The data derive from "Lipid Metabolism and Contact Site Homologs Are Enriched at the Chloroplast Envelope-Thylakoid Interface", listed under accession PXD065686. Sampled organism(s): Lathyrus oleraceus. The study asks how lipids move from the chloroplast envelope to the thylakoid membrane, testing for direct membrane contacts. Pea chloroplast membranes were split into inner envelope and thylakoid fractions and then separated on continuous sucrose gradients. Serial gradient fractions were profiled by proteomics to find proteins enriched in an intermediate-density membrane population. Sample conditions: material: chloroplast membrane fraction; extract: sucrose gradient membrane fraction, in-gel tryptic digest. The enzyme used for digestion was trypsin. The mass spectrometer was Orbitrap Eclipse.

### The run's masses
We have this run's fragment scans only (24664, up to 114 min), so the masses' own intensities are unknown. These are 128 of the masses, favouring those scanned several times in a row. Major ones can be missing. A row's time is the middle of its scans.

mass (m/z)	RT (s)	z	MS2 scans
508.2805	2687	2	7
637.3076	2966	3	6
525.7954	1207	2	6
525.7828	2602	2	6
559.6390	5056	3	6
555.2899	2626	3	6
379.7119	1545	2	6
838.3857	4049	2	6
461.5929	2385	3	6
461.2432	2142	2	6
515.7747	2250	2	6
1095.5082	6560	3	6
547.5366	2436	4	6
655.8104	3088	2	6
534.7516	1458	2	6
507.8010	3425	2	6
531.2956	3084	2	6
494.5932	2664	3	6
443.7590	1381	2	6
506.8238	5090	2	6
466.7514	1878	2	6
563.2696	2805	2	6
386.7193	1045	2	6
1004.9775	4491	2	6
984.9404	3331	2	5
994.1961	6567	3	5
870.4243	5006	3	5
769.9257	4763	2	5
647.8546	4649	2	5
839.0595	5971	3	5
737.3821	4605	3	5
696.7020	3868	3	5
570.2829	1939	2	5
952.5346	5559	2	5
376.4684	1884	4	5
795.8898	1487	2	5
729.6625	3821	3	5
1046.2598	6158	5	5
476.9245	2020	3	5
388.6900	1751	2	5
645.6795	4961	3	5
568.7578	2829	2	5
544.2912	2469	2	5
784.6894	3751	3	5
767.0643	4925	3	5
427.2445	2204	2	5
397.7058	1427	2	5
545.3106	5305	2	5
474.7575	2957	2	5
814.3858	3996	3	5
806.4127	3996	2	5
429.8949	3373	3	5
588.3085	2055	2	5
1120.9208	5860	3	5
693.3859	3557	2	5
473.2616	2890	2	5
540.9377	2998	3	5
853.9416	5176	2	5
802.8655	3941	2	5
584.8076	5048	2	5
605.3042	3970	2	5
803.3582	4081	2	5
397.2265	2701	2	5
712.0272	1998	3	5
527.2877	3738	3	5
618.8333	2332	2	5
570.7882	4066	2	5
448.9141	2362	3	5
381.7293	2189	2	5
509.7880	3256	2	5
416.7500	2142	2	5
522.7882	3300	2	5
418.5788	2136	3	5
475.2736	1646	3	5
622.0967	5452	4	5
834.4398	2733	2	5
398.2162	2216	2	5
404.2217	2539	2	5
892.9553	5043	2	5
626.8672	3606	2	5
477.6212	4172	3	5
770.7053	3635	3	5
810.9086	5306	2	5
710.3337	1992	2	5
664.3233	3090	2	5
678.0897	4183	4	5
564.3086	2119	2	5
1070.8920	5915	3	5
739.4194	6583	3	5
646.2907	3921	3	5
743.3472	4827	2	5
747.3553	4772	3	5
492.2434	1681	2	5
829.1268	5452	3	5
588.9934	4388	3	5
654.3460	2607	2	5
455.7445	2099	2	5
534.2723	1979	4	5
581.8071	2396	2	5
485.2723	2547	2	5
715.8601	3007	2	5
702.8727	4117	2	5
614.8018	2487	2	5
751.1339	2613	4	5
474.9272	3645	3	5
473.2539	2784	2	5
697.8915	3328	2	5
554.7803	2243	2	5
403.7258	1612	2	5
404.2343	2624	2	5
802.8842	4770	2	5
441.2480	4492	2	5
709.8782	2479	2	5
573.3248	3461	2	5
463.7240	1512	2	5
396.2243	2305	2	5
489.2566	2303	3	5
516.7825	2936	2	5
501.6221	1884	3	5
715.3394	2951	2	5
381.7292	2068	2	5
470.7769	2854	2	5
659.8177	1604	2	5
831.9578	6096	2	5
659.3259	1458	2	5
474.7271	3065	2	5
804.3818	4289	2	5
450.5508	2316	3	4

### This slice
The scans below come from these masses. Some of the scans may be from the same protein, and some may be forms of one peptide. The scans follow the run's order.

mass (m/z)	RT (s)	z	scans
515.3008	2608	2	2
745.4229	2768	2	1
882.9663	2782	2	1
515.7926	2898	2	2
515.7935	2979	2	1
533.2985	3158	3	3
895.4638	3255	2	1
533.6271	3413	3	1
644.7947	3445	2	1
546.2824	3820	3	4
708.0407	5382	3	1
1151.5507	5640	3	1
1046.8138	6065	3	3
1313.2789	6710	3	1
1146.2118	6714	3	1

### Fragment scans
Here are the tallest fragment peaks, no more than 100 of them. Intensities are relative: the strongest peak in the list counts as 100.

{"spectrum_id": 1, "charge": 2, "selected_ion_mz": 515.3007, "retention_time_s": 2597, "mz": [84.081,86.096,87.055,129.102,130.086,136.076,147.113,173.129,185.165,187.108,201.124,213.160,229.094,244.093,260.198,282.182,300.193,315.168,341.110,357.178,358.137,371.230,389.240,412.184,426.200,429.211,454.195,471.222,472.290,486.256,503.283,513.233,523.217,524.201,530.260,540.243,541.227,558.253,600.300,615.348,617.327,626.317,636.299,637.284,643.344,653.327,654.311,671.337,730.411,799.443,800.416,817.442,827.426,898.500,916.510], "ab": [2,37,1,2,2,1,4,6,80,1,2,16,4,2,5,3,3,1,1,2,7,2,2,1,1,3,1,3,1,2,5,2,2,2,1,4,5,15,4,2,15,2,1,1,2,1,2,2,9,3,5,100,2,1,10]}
Proposed peptide: LVSLNNEIK [confident]
Source protein: Protein Ycf2 (ycf2, A0A0F6NGE9)
Matched peaks: 817.442 is y7, 185.165 is a2, 86.096 is imm L/I, 213.160 is b2, 617.327 is y5, 916.510 is y8, 730.411 is y6, 358.137 is int(NNE), 173.129 is int(SL-CO), 503.283 is y4, 800.416 is y7-NH3, 260.198 is y2, 229.094 is int(NN), 147.113 is y1, 600.300 is y5-NH3, 471.222 is int(LNNE), 300.193 is b3, 282.182 is b3-H2O, 429.211 is int(SLNN), 371.230 is y3-H2O, 129.102 is y1-H2O, 130.086 is y1-NH3, 389.240 is y3, 244.093 is int(NE), 201.124 is int(SL), 84.081 is imm K-NH3, 357.178 is int(NEI), 486.256 is y4-NH3, 187.108 is int(VS), 315.168 is int(SLN), 898.500 is y8-H2O, 87.055 is imm N

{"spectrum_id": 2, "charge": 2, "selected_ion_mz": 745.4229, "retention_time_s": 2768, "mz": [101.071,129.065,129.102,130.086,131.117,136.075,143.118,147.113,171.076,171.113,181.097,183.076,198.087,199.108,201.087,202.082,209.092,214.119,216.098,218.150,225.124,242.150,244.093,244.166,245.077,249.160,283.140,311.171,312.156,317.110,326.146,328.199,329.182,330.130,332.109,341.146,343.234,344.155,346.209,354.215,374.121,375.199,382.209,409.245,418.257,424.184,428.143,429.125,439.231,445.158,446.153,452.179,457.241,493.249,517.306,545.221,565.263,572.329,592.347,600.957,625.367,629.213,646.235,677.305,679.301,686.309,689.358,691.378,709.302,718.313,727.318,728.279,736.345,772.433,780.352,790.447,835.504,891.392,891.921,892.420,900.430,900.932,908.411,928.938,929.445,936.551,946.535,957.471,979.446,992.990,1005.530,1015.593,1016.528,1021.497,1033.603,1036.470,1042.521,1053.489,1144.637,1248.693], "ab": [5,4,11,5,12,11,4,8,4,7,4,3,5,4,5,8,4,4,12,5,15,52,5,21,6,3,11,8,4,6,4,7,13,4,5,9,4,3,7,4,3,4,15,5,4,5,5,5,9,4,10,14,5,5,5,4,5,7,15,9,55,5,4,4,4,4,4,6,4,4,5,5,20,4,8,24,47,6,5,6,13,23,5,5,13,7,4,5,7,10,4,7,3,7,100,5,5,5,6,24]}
Proposed peptide: LQSQPTPLPGQVPK [confident]
Source protein: Mitochondrial carnitine/acylcarnitine carrier-like protein (KIW84_023946, A0A9D5B751)
Matched peaks: 1033.603 is y10, 625.367 is y6, 242.150 is b2, 835.504 is y8, 1248.693 is y12, 244.166 is y2, 592.347 is int(PLPGQV), 382.209 is int(PGQV), 225.124 is b2-NH3, 329.182 is b3, 216.098 is int(QS), 129.102 is y1-H2O, 283.140 is int(PGQ), 439.231 is b4-H2O, 311.171 is b3-H2O, 147.113 is y1, 1015.593 is y10-H2O, 572.329 is y11-H2O 2+, 936.551 is y9, 171.113 is int(PT-CO), 1144.637 is y11-NH3, 457.241 is b4, 517.306 is y10 2+, 409.245 is int(PTPL), 198.087 is int(QS-H2O), 101.071 is imm Q, 130.086 is y1-NH3, 418.257 is y8 2+, 326.146 is int(QSQ-H2O), 312.156 is b3-NH3, 199.108 is int(PT), 343.234 is y3, 181.097 is int(PT-H2O), 344.155 is int(QSQ)

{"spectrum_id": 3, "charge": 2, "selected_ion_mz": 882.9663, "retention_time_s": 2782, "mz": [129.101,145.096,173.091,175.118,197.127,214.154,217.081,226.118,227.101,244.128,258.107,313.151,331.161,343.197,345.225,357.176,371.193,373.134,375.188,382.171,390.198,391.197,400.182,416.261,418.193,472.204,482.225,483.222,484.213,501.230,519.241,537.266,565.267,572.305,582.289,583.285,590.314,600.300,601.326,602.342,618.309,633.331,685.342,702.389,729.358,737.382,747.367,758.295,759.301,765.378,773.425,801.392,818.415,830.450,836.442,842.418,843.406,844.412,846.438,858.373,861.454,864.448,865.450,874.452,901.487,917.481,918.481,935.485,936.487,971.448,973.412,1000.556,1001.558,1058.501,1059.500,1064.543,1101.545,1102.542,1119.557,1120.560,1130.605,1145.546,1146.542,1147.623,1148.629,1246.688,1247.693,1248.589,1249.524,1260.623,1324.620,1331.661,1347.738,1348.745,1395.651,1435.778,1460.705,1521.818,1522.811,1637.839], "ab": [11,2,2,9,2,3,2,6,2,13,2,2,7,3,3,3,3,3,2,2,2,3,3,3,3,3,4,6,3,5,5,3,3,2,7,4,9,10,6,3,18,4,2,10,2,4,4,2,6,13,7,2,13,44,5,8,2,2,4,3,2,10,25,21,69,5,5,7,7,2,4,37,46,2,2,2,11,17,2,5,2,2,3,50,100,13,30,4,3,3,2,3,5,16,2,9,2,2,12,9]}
Proposed peptide: KDSSTVFVAGATGQAGIR [confident]
Source protein: NAD(P)-binding domain-containing protein (KIW84_075688, A0A9D4ZZT6)
Matched peaks: 901.487 is y10, 1147.623 is y12, 1001.558 is y11 isotope, 830.450 is y9, 1000.556 is y11, 874.452 is prec-NH3 2+, 618.309 is b6, 244.128 is b2, 1246.688 is y13, 765.378 is b7, 864.448 is b8, 600.300 is b6-H2O, 702.389 is y7, 175.118 is y1, 590.314 is a6, 936.487 is b9 isotope, 935.485 is b9, 773.425 is y8, 331.161 is b3, 226.118 is b2-H2O, 918.481 is b9-H2O isotope, 519.241 is b5, 917.481 is b9-H2O, 501.230 is b5-H2O, 1347.738 is y14, 737.382 is a7, 747.367 is b7-H2O, 846.438 is b8-H2O, 1331.661 is b14-H2O, 418.193 is b4, 400.182 is b4-H2O, 416.261 is y4, 345.225 is y3, 1460.705 is b16-NH3, 1521.818 is y16, 145.096 is int(AT-CO), 1130.605 is y12-NH3, 390.198 is a4, 375.188 is int(SSTV), 313.151 is b3-H2O, 173.091 is int(AT), 227.101 is b2-NH3

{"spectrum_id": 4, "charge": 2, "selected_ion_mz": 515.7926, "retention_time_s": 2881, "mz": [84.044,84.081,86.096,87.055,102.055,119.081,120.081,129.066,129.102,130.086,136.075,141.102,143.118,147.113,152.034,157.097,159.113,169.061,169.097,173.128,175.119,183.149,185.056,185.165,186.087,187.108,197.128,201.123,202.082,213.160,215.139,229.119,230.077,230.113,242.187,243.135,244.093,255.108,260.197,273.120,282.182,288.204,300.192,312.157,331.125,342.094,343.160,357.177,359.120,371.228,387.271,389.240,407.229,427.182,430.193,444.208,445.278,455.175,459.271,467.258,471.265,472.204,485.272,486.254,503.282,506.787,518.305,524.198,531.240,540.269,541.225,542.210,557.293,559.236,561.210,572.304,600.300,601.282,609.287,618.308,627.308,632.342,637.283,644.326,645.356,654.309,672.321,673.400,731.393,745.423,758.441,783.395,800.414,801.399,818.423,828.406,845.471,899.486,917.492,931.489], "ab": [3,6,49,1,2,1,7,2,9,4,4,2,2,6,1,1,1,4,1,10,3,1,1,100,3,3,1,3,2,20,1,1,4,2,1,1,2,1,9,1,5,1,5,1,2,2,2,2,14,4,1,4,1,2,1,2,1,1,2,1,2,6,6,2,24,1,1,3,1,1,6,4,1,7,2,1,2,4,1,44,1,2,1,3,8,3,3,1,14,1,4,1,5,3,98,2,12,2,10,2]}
Against scan 1, this peptide measures about 0.98 Da heavier. Recurring here: that scan's b2, b3, y1, y2, y3 and y4. Shifted by that mass: that scan's y5 to 618.308, y6 to 731.393, y7 to 818.423, y8 to 917.492.
Proposed peptide: LVSLN(deam)NEIK [confident]
Source protein: Protein Ycf2 (ycf2, A0A0F6NGE9)
Matched peaks: 185.165 is a2, 818.423 is y7, 86.096 is imm L/I, 618.308 is y5, 503.282 is y4, 213.160 is b2, 359.120 is int(N(deam)NE), 731.393 is y6, 173.128 is int(SL-CO), 917.492 is y8, 260.197 is y2, 129.102 is y1-H2O, 485.272 is y4-H2O, 472.204 is int(LN(deam)NE), 147.113 is y1, 84.081 is imm K-NH3, 282.182 is b3-H2O, 300.192 is b3, 800.414 is y7-H2O, 601.282 is y5-NH3, 130.086 is y1-NH3, 371.228 is y3-H2O, 389.240 is y3, 230.077 is int(N(deam)N), 84.044 is imm E-H2O, 801.399 is y7-NH3, 201.123 is int(SL), 187.108 is int(VS), 486.254 is y4-NH3, 244.093 is int(NE), 202.082 is int(N(deam)N-CO), 357.177 is int(NEI), 343.160 is int(LN(deam)N), 899.486 is y8-H2O, 102.055 is imm E, 600.300 is y5-H2O, 215.139 is int(EI-CO), 229.119 is int(LN(deam)), 430.193 is int(SLN(deam)N), 243.135 is int(EI), 506.787 is prec-H2O 2+, 87.055 is imm N, 159.113 is int(VS-CO), 169.097 is int(VS-H2O), 242.187 is y2-H2O

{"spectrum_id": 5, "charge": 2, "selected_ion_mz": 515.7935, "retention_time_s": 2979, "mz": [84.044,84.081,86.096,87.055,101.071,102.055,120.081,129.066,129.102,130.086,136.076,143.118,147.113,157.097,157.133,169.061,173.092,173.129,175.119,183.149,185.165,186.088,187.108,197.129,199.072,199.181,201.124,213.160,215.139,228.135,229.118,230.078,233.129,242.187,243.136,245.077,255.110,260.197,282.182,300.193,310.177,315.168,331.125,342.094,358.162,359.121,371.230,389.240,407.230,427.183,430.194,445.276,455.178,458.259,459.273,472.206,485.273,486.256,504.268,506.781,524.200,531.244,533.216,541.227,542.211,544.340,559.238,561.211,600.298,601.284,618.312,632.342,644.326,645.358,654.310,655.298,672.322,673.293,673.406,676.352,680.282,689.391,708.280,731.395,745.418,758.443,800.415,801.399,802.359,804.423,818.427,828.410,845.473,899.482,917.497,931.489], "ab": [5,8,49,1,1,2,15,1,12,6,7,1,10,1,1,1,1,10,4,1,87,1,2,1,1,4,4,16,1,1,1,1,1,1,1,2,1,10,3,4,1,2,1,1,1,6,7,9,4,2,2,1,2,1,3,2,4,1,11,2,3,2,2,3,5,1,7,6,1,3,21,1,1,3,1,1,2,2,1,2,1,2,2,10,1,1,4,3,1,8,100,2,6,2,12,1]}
Same precursor as scan 4, but 2 min later. A modification may sit on another residue here, which would move the fragments between the two sites. The peaks in common include that scan's b3, y1, y2, y3, y5, y6, y7 and y8.
Proposed peptide: LVSLNN(deam)EIK [probable]; or LVSLN(deam)NEIK [unlikely]
The fragments leave the site open.
Source protein: Protein Ycf2 (ycf2, A0A0F6NGE9)
Matched peaks for the leading candidate: 818.427 is y7, 185.165 is a2, 86.096 is imm L/I, 618.312 is y5, 213.160 is b2, 129.102 is y1-H2O, 917.497 is y8, 504.268 is y4, 260.197 is y2, 731.395 is y6, 147.113 is y1, 173.129 is int(SL-CO), 389.240 is y3, 84.081 is imm K-NH3, 371.230 is y3-H2O, 359.121 is int(NN(deam)E), 130.086 is y1-NH3, 84.044 is imm E-H2O, 800.415 is y7-H2O, 201.124 is int(SL), 300.193 is b3, 801.399 is y7-NH3, 601.284 is y5-NH3, 282.182 is b3-H2O, 472.206 is int(LNN(deam)E), 315.168 is int(SLN), 187.108 is int(VS), 430.194 is int(SLNN(deam)), 245.077 is int(N(deam)E), 899.482 is y8-H2O, 102.055 is imm E, 215.139 is int(EI-CO), 87.055 is imm N, 230.078 is int(NN(deam)), 600.298 is y5-H2O, 358.162 is int(N(deam)EI), 228.135 is int(LN), 242.187 is y2-H2O, 486.256 is y4-H2O, 243.136 is int(EI)

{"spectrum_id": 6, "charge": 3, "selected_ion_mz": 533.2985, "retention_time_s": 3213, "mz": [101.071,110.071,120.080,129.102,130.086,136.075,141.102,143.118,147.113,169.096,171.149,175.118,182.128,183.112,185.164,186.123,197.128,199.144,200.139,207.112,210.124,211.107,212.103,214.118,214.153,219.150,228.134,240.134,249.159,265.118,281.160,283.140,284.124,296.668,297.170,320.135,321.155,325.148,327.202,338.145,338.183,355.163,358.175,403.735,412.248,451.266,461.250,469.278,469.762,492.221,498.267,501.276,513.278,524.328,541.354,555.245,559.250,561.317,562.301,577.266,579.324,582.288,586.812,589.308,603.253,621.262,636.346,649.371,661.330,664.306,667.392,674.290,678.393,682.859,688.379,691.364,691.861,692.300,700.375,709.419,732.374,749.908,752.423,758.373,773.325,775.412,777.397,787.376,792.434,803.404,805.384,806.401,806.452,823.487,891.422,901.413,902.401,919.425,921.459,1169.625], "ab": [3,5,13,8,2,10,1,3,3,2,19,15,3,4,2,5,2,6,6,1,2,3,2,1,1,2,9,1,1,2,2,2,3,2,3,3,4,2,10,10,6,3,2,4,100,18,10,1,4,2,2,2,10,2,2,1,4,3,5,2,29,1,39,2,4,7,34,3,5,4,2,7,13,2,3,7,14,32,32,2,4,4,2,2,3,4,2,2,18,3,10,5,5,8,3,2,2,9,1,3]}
Proposed peptide: VVQVFSDPNAPLRR [confident]
Source protein: NAD(P)-binding domain-containing protein (KIW84_075688, A0A9D4ZZT6)
Matched peaks: 412.248 is y7 2+, 586.812 is y10 2+, 636.346 is y11 2+, 700.375 is y12 2+, 171.149 is a2, 175.118 is y1, 691.861 is y12-NH3 2+, 120.080 is imm F, 513.278 is y9 2+, 327.202 is b3, 461.250 is y8-NH3 2+, 228.134 is int(VQ), 823.487 is y7, 691.364 is y12-H2O 2+, 200.139 is int(VQ-CO), 199.144 is b2, 403.735 is y7-NH3 2+, 749.908 is y13 2+, 469.762 is y8 2+, 101.071 is imm Q, 524.328 is y4-NH3, 758.373 is b7-NH3, 541.354 is y4, 169.096 is int(AP), 212.103 is int(PN), 283.140 is int(PNA), 141.102 is int(AP-CO)
Probably co-isolated: EAHPADAINVQIYR (3+, m/z 532.94): 338.145 is b3, 338.183 is y2, 451.266 is y3, 579.324 is y4, 621.262 is b6, 678.393 is y5, 692.300 is b7, 792.434 is y6, 805.384 is b8, 919.425 is b9

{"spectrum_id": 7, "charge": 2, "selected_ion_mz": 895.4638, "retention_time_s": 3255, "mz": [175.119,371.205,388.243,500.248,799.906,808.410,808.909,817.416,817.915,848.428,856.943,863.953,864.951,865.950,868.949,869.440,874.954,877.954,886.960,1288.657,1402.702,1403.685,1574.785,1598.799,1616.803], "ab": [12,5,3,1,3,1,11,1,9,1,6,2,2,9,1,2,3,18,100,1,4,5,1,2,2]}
Proposed peptide: RVDELFSTIPEDGRR [probable]
Source protein: NAD(P)-binding domain-containing protein (KIW84_075688, A0A9D4ZZT6)
Matched peaks: 886.960 is prec-NH3 2+, 175.119 is y1, 808.909 is y14-NH3 2+, 371.205 is b3, 1402.702 is b12, 388.243 is y3, 1598.799 is b14-NH3, 1616.803 is y14-NH3, 817.416 is y14 2+, 808.410 is b14 2+, 500.248 is b4

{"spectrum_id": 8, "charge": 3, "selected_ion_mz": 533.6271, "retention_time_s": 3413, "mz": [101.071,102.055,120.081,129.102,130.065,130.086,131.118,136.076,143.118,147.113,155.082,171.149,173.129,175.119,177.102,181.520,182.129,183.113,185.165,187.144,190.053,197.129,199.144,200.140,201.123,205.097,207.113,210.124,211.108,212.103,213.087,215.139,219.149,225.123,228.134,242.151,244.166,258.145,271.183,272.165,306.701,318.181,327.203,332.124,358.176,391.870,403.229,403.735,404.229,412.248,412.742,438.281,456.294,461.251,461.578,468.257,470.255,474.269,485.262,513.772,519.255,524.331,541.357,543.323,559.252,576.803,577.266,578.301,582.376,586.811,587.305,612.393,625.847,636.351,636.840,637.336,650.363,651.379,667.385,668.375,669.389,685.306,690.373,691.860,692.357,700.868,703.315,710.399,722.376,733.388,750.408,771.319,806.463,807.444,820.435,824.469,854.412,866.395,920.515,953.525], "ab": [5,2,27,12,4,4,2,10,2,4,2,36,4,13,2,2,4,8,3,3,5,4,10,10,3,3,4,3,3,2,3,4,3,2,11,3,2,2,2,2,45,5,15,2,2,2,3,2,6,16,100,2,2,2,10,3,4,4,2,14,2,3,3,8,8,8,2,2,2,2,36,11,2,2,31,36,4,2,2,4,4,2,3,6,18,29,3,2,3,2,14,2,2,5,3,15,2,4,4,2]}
Against scan 6, the neutral mass is about 0.99 Da heavier. Recurring here: that scan's b2, b3, y1 and y4. Shifted by that mass, divided by the ion's charge: that scan's y7 to 824.469, y7 2+ to 412.742, y8 2+ to 470.255, y9 2+ to 513.772, y10 2+ to 587.305.
Proposed peptide: VVQVFSDPN(deam)APLRR [confident]
Source protein: NAD(P)-binding domain-containing protein (KIW84_075688, A0A9D4ZZT6)
Matched peaks: 412.742 is y7 2+, 306.701 is y5 2+, 171.149 is a2, 587.305 is y10 2+, 637.336 is y11 2+ isotope, 636.840 is y11 2+, 700.868 is y12 2+, 120.081 is imm F, 692.357 is y12-NH3 2+, 327.203 is b3, 824.469 is y7, 750.408 is y13 2+, 513.772 is y9 2+, 175.119 is y1, 228.134 is int(VQ), 612.393 is y5, 199.144 is b2, 200.140 is int(VQ-CO), 691.860 is y12-H2O 2+, 404.229 is y7-NH3 2+, 807.444 is y7-NH3, 101.071 is imm Q, 470.255 is y8 2+, 650.363 is int(PN(deam)APLR), 474.269 is int(VQVF), 524.331 is y4-NH3, 213.087 is int(DP), 541.357 is y4, 710.399 is y6-NH3, 578.301 is y10-H2O 2+, 271.183 is y4 2+, 461.251 is y8-H2O 2+, 438.281 is int(APLR)

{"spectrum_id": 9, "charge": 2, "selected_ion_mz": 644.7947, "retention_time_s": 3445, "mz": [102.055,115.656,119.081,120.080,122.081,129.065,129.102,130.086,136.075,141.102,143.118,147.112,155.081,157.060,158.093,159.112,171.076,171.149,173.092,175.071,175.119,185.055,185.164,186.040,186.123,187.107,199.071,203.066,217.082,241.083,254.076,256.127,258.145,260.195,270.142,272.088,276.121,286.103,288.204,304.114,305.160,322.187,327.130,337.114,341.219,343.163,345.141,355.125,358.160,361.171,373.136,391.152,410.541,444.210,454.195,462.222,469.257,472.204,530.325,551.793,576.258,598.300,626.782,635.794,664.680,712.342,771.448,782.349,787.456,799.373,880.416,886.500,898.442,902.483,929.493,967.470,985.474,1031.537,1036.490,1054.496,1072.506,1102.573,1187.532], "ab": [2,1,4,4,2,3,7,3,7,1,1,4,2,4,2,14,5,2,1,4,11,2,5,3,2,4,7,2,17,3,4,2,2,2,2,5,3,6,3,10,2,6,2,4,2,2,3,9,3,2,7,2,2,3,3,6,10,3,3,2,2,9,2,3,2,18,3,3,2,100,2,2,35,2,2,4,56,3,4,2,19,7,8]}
Proposed peptide: TN(deam)SSVSNEFFR [confident]
Source protein: Protein Ycf2 (ycf2, A0A0F6NGE9)
Matched peaks: 799.373 is y6, 985.474 is y8, 898.442 is y7, 1072.506 is y9, 712.342 is y5, 217.082 is b2, 159.112 is int(SV-CO), 175.119 is y1, 469.257 is y3, 304.114 is b3, 598.300 is y4, 1187.532 is y10, 373.136 is b4-H2O, 199.071 is b2-H2O, 286.103 is b3-H2O, 322.187 is y2, 175.071 is int(SS), 157.060 is int(SS-H2O), 967.470 is y8-H2O, 120.080 is imm F, 187.107 is int(SV), 472.204 is b5-H2O, 276.121 is a3, 635.794 is prec-H2O 2+, 782.349 is y6-NH3, 185.055 is int(N(deam)S-H2O), 203.066 is int(N(deam)S), 1054.496 is y9-H2O, 102.055 is imm E, 305.160 is y2-NH3, 361.171 is int(SSVS), 158.093 is y1-NH3

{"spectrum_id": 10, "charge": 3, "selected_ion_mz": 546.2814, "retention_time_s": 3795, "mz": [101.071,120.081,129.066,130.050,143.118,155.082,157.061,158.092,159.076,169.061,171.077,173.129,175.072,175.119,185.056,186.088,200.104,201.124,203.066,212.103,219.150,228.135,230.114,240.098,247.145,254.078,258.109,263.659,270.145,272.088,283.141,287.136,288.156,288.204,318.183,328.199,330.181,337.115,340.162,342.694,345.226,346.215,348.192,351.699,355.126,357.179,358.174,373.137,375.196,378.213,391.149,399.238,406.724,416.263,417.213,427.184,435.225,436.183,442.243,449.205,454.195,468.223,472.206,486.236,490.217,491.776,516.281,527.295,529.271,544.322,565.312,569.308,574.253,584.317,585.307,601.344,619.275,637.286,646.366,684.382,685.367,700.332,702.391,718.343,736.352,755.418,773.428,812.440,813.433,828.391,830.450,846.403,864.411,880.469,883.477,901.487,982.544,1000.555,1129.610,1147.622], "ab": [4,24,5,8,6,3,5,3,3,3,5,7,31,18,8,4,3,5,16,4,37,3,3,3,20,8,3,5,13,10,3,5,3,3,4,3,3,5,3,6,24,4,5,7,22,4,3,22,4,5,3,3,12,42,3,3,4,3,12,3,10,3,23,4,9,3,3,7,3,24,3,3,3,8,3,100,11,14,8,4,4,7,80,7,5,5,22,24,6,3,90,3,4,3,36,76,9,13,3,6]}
Relative to scan 3, the neutral mass is about 128.10 Da lighter. Recurring here: that scan's y3, y4, y7, y8, y9, y10, y11 and y12. Shifted by that mass: that scan's b3 to 203.066 (b2 here), b5 to 391.149 (b4 here), b6 to 490.217 (b5 here), b7 to 637.286 (b6 here), b8 to 736.352 (b7 here).
Proposed peptide: DSSTVFVAGATGQAGIR [confident]
Source protein: NAD(P)-binding domain-containing protein (KIW84_075688, A0A9D4ZZT6)
Matched peaks: 601.344 is y6, 830.450 is y9, 702.391 is y7, 901.487 is y10, 416.263 is y4, 219.150 is int(VF-CO), 883.477 is y10-H2O, 175.072 is a2, 345.226 is y3, 120.081 is imm F, 812.440 is y9-H2O, 544.322 is y5, 472.206 is b5-H2O, 773.428 is y8, 373.137 is b4-H2O, 247.145 is int(VF), 175.119 is y1, 203.066 is b2, 637.286 is b6, 1000.555 is y11, 270.145 is int(STV-H2O), 406.724 is y9-H2O 2+, 442.243 is y10-H2O 2+, 619.275 is b6-H2O, 272.088 is b3-H2O, 490.217 is b5, 982.544 is y11-H2O, 185.056 is b2-H2O, 584.317 is y6-NH3, 173.129 is int(TV-CO), 527.295 is y5-NH3, 351.699 is y7 2+, 718.343 is b7-H2O, 1147.622 is y12, 342.694 is y7-H2O 2+, 348.192 is int(TVF), 378.213 is y8-H2O 2+, 755.418 is y8-H2O, 129.066 is int(AG), 736.352 is b7, 287.136 is int(TGQ), 201.124 is int(TV), 685.367 is y7-NH3, 435.225 is int(STVF), 864.411 is b9, 318.183 is int(FVA), 212.103 is int(GAT-H2O), 346.215 is int(VFV), 684.382 is y7-H2O, 101.071 is imm Q, 186.088 is int(GQ), 230.114 is int(GAT), 328.199 is y3-NH3, 491.776 is y11-H2O 2+, 846.403 is b9-H2O, 1129.610 is y12-H2O, 358.174 is int(ATGQ), 159.076 is int(TG), 399.238 is y4-NH3, 391.149 is b4, 565.312 is y12-H2O 2+, 288.204 is y2, 228.135 is int(VAG), 330.181 is int(TVF-H2O), 200.104 is int(QA), 288.156 is int(STV), 158.092 is y1-NH3

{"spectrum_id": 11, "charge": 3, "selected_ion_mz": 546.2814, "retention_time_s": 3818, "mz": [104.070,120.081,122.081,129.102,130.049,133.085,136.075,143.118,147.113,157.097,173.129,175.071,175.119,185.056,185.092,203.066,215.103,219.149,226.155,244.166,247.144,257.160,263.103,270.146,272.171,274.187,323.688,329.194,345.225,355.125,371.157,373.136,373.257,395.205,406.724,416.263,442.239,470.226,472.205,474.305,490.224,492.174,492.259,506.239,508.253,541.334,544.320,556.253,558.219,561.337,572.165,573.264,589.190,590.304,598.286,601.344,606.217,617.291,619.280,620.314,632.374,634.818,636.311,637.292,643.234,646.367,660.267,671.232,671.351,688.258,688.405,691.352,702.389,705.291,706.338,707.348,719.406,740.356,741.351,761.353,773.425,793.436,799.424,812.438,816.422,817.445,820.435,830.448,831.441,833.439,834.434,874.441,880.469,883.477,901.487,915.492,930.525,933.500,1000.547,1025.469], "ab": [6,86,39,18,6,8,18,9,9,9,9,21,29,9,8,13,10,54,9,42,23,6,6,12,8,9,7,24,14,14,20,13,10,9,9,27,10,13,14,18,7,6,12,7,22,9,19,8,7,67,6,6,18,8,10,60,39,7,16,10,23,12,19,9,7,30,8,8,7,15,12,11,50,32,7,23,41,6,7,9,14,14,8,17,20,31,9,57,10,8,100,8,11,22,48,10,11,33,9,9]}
The same precursor as scan 10 and at about the same time. The peaks in common include that scan's y4, y5, y6, y7, y8, y9, y10 and y11.
Proposed peptide: DSSTVFVAGATGQAGIR [confident]
Source protein: NAD(P)-binding domain-containing protein (KIW84_075688, A0A9D4ZZT6)
Matched peaks: 120.081 is imm F, 601.344 is y6, 830.448 is y9, 702.389 is y7, 901.487 is y10, 175.119 is y1, 416.263 is y4, 883.477 is y10-H2O, 175.071 is a2, 544.320 is y5, 812.438 is y9-H2O, 345.225 is y3, 472.205 is b5-H2O, 773.425 is y8, 373.136 is b4-H2O, 203.066 is b2, 442.239 is y10-H2O 2+, 1000.547 is y11, 406.724 is y9-H2O 2+, 185.056 is b2-H2O
Probably co-isolated: FDDNNVVDSASTVVR (3+, m/z 546.60): 263.103 is b2, 274.187 is y2, 373.257 is y3, 474.305 is y4, 492.174 is b4, 561.337 is y5, 606.217 is b5, 632.374 is y6, 719.406 is y7, 834.434 is y8, 933.500 is y9

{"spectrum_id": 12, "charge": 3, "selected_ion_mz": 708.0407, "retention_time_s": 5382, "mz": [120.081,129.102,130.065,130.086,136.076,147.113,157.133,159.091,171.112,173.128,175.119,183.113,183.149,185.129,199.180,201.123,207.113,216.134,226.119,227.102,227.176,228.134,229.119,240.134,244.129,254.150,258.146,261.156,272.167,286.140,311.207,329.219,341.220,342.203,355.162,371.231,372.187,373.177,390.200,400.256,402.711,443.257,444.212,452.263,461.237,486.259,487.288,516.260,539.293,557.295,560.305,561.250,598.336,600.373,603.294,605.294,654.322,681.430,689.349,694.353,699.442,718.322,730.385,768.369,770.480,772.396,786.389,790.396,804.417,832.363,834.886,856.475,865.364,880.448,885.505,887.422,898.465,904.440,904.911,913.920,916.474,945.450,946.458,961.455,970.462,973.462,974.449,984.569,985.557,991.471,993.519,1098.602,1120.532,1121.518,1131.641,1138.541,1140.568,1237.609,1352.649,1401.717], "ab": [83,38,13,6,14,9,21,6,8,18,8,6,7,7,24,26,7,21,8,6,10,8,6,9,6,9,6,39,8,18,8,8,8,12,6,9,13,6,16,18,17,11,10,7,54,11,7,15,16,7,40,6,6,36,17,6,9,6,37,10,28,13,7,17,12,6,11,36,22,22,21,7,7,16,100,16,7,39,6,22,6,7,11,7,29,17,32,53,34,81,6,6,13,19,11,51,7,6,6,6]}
Proposed peptide: SKIASLVADVFSNTEVAENK [confident]
Source protein: NAD(P)-binding domain-containing protein (KIW84_075688, A0A9D4ZZT6)
Matched peaks: 885.505 is b9, 120.081 is imm F, 991.471 is y9, 461.237 is y4, 984.569 is b10, 1138.541 is y10, 560.305 is y5, 904.440 is y8, 261.156 is y2, 129.102 is y1-H2O, 689.349 is y6, 600.373 is b6, 790.396 is y7, 974.449 is y9-NH3, 699.442 is b7, 201.123 is int(SL), 157.133 is int(IA-CO), 216.134 is b2, 1121.518 is y10-NH3, 173.128 is int(SL-CO), 400.256 is b4, 286.140 is int(VAD), 973.462 is y9-H2O, 390.200 is y3, 372.187 is y3-H2O, 1120.532 is y10-H2O, 770.480 is b8, 1131.641 is b11, 443.257 is b9 2+, 444.212 is y4-NH3, 371.231 is int(ASLV), 147.113 is y1, 329.219 is b3, 341.220 is b7-H2O 2+, 171.112 is int(VA), 311.207 is b3-H2O, 487.288 is b5, 185.129 is int(IA), 229.119 is int(EV), 1237.609 is y11, 373.177 is y3-NH3, 130.086 is y1-NH3, 183.113 is int(SL-H2O), 1352.649 is y12, 681.430 is b7-H2O, 244.129 is y2-NH3

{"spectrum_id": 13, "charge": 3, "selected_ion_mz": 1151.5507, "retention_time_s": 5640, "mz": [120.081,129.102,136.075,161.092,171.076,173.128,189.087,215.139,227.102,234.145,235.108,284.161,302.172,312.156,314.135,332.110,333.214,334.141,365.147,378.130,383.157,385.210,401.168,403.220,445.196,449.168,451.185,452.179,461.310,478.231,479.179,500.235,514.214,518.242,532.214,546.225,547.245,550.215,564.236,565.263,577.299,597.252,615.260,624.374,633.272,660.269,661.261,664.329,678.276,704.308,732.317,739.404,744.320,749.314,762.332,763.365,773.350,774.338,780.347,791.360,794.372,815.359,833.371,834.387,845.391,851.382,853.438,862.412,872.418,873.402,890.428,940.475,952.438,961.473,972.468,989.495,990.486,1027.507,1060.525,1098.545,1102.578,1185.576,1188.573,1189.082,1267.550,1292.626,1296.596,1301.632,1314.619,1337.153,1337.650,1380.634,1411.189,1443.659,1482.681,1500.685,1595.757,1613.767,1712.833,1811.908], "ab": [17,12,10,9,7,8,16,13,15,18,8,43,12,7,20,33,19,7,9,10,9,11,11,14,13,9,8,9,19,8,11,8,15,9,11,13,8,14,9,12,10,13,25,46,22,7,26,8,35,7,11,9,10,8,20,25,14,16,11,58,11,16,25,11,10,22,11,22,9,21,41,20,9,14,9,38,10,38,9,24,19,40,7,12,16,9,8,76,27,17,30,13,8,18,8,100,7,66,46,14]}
Proposed peptide: TSLTDDFAPESSYNLVVLGEESASSNDYKVSK [confident]
Source protein: NAD(P)-binding domain-containing protein (KIW84_075688, A0A9D4ZZT6)
Matched peaks: 1500.685 is y14, 1301.632 is y24 2+, 1613.767 is y15, 1712.833 is y16, 624.374 is y5, 284.161 is b3-H2O, 1185.576 is y11, 1027.507 is y9, 678.276 is int(PESSYN), 332.110 is int(TDD), 1337.650 is y25 2+ isotope, 1314.619 is y12, 833.371 is b8-H2O, 615.260 is b6-H2O, 1098.545 is y10, 633.272 is b6, 851.382 is b8, 940.475 is y8, 314.135 is int(PES), 762.332 is b7-H2O, 333.214 is y3, 461.310 is y4, 1443.659 is y13, 234.145 is y2, 120.081 is imm F, 1337.153 is y25 2+, 189.087 is b2, 227.102 is int(PE), 403.220 is b4, 1811.908 is y17, 445.196 is int(LTDD), 215.139 is int(LT), 129.102 is y1-H2O, 1189.082 is y22 2+ isotope, 302.172 is b3, 385.210 is b4-H2O, 401.168 is int(PESS), 780.347 is b7, 853.438 is y7, 479.179 is int(TDDF), 136.075 is imm Y, 378.130 is int(DDF), 161.092 is a2, 739.404 is y6, 518.242 is b5, 365.147 is int(SYN), 452.179 is int(SSYN), 449.168 is int(DDFA), 1292.626 is y24-H2O 2+, 1482.681 is y14-H2O, 500.235 is b5-H2O, 1296.596 is y12-H2O, 478.231 is int(SYNL), 171.076 is b2-H2O, 1188.573 is y22 2+, 1595.757 is y15-H2O, 334.141 is int(DFA)

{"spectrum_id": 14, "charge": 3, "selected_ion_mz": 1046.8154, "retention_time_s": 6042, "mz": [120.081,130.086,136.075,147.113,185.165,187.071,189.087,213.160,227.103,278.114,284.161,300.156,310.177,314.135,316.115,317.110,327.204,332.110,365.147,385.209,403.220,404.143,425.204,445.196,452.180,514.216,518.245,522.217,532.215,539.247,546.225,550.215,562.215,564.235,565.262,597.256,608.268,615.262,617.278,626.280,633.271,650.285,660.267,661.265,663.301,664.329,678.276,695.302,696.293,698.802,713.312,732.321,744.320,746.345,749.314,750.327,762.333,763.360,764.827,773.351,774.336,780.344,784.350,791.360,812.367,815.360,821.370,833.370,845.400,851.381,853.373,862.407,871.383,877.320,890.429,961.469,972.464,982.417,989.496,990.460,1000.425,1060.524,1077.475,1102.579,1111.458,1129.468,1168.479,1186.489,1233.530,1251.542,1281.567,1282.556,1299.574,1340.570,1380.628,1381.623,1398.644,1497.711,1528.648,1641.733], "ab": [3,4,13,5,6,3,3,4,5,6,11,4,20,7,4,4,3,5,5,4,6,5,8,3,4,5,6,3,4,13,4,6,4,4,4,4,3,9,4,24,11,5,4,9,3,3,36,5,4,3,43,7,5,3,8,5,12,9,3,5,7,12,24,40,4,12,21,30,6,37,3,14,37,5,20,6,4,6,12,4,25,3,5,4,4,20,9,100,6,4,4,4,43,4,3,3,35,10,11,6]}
Relative to scan 13, this peptide measures about 314.21 Da lighter. The peaks in common include that scan's b2, b4, b5, b6, b7 and b8. Shifted by that mass: that scan's y5 to 310.177 (y2 here), y6 to 425.204 (y3 here), y8 to 626.280 (y5 here), y9 to 713.312 (y6 here), y10 to 784.350 (y7 here).
Proposed peptide: TSLTDDFAPESSYNLVVLGEESASSNDYK [confident]
Source protein: NAD(P)-binding domain-containing protein (KIW84_075688, A0A9D4ZZT6)
Matched peaks: 1186.489 is y11, 1299.574 is y12, 713.312 is y6, 871.383 is y8, 851.381 is b8, 678.276 is int(PESSYN), 1398.644 is y13, 833.370 is b8-H2O, 1000.425 is y9, 626.280 is y5, 784.350 is y7, 310.177 is y2, 1129.468 is y10, 539.247 is y4, 136.075 is imm Y, 780.344 is b7, 762.333 is b7-H2O, 633.271 is b6, 284.161 is b3-H2O, 1528.648 is b14, 1497.711 is y14, 615.262 is b6-H2O, 1168.479 is y11-H2O, 425.204 is y3, 314.135 is int(PES), 185.165 is int(LV-CO), 518.245 is b5, 1641.733 is b15, 982.417 is y9-H2O, 403.220 is b4, 278.114 is int(YN), 1233.530 is b12-H2O, 404.143 is int(SSND), 227.103 is int(PE), 365.147 is int(SYN), 695.302 is y6-H2O, 1077.475 is b10, 147.113 is y1, 332.110 is int(TDD), 650.285 is y12 2+, 452.180 is int(SSYN), 1111.458 is y10-H2O, 317.110 is int(SND), 316.115 is int(GEE), 385.209 is b4-H2O, 300.156 is int(LGE), 1282.556 is y12-NH3, 1281.567 is y12-H2O, 564.235 is int(PESSY), 1251.542 is b12, 130.086 is y1-NH3, 213.160 is int(LV), 120.081 is imm F, 189.087 is b2, 187.071 is int(GE), 608.268 is y5-H2O, 1381.623 is y13-NH3, 853.373 is y8-H2O, 445.196 is int(LTDD), 327.204 is int(NLV), 522.217 is y4-NH3, 1380.628 is y13-H2O

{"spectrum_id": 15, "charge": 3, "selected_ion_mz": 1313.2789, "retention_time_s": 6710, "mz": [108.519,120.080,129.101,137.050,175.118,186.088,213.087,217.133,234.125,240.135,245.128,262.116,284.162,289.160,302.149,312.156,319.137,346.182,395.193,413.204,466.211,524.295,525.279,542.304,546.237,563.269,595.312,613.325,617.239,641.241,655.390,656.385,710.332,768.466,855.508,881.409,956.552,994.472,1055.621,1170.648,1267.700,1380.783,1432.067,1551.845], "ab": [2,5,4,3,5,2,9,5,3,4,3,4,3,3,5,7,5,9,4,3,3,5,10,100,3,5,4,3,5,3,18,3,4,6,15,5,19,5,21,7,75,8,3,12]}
Proposed peptide: DEEKDTSNGSANSNNNPFGFNFGNLPDVTSLIPVGNR [probable]
Source protein: NAD(P)-binding domain-containing protein (KIW84_075688, A0A9D4ZZT6)
Matched peaks: 542.304 is y5, 1267.700 is y12, 1055.621 is y10, 956.552 is y9, 655.390 is y6, 855.508 is y8, 1551.845 is y15, 525.279 is y5-NH3, 346.182 is y3, 213.087 is int(PD), 1380.783 is y13, 312.156 is int(PDV), 1170.648 is y11, 768.466 is y7, 319.137 is int(GFN), 617.239 is b5, 120.080 is imm F, 175.118 is y1, 217.133 is int(PF-CO), 302.149 is int(PFG), 262.116 is int(FN), 710.332 is int(PFGFNF), 245.128 is int(PF), 466.211 is int(FGFN), 289.160 is y2, 413.204 is int(PDVT), 234.125 is int(FN-CO), 186.088 is int(AN)

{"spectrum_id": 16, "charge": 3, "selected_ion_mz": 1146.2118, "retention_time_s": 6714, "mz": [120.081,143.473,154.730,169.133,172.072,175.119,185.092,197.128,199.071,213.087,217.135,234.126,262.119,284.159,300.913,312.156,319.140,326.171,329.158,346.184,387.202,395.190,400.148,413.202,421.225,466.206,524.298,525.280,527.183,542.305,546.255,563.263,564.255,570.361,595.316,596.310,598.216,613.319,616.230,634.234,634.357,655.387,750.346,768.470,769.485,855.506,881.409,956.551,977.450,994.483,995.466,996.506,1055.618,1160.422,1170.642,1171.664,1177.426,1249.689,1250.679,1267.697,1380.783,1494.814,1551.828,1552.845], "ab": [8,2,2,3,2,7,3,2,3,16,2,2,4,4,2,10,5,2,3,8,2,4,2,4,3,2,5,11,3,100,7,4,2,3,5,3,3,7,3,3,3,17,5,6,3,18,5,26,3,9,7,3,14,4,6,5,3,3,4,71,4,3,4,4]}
Compared with scan 15, the neutral mass is about 501.20 Da lighter. The peaks in common include that scan's y6, y7, y8, y9, y10, y11, y12 and y13.
Proposed peptide: DTSNGSANSNNNPFGFNFGNLPDVTSLIPVGNR [probable]
Source protein: NAD(P)-binding domain-containing protein (KIW84_075688, A0A9D4ZZT6)
Matched peaks: 542.305 is y5, 1267.697 is y12, 956.551 is y9, 855.506 is y8, 655.387 is y6, 213.087 is int(PD), 1055.618 is y10, 525.280 is y5-NH3, 312.156 is int(PDV), 346.184 is y3, 120.081 is imm F, 613.319 is int(PDVTSL), 175.119 is y1, 768.470 is y7, 1170.642 is y11, 319.140 is int(GFN), 413.202 is int(PDVT), 1250.679 is y12-NH3, 1380.783 is y13, 563.263 is int(PFGFN), 262.119 is int(FN), 169.133 is int(PV-CO), 1494.814 is y14, 329.158 is y3-NH3, 1249.689 is y12-H2O, 634.357 is y12 2+, 185.092 is int(PD-CO), 199.071 is b2-H2O, 466.206 is int(FGFN), 400.148 is b4-H2O, 326.171 is int(LPD), 197.128 is int(PV), 234.126 is int(FN-CO), 172.072 is int(NG)

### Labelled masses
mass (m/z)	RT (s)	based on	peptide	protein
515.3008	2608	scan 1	LVSLNNEIK	ycf2
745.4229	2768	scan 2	LQSQPTPLPGQVPK	Mitochondrial carnitine/acylcarnitine carrier-like protein (A0A9D5B751)
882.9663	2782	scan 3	KDSSTVFVAGATGQAGIR	NAD(P)-binding domain-containing protein (A0A9D4ZZT6)
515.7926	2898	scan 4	LVSLN(deam)NEIK	ycf2
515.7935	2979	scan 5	LVSLNN(deam)EIK (site uncertain)	ycf2
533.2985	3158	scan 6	VVQVFSDPNAPLRR	NAD(P)-binding domain-containing protein (A0A9D4ZZT6)
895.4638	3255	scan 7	RVDELFSTIPEDGRR	NAD(P)-binding domain-containing protein (A0A9D4ZZT6)
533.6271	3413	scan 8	VVQVFSDPN(deam)APLRR	NAD(P)-binding domain-containing protein (A0A9D4ZZT6)
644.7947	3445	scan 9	TN(deam)SSVSNEFFR	ycf2
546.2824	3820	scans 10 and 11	DSSTVFVAGATGQAGIR	NAD(P)-binding domain-containing protein (A0A9D4ZZT6)
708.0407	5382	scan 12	SKIASLVADVFSNTEVAENK	NAD(P)-binding domain-containing protein (A0A9D4ZZT6)
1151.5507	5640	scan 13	TSLTDDFAPESSYNLVVLGEESASSNDYKVSK	NAD(P)-binding domain-containing protein (A0A9D4ZZT6)
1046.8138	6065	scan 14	TSLTDDFAPESSYNLVVLGEESASSNDYK	NAD(P)-binding domain-containing protein (A0A9D4ZZT6)
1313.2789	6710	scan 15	DEEKDTSNGSANSNNNPFGFNFGNLPDVTSLIPVGNR	NAD(P)-binding domain-containing protein (A0A9D4ZZT6)
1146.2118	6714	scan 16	DTSNGSANSNNNPFGFNFGNLPDVTSLIPVGNR	NAD(P)-binding domain-containing protein (A0A9D4ZZT6)

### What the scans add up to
- Scans 1, 4, 5 and 9: 2 peptides of Protein Ycf2 (ycf2, A0A0F6NGE9). These scans cover residues 1753-1763 and 1814-1822 of its 1822 residues.
- Scans 3, 6, 7, 8, 10, 11, 12, 13, 14, 15 and 16: 9 peptides of NAD(P)-binding domain-containing protein (KIW84_075688, A0A9D4ZZT6). These scans cover residues 55-91, 106-123 and 278-357 of its 503 residues.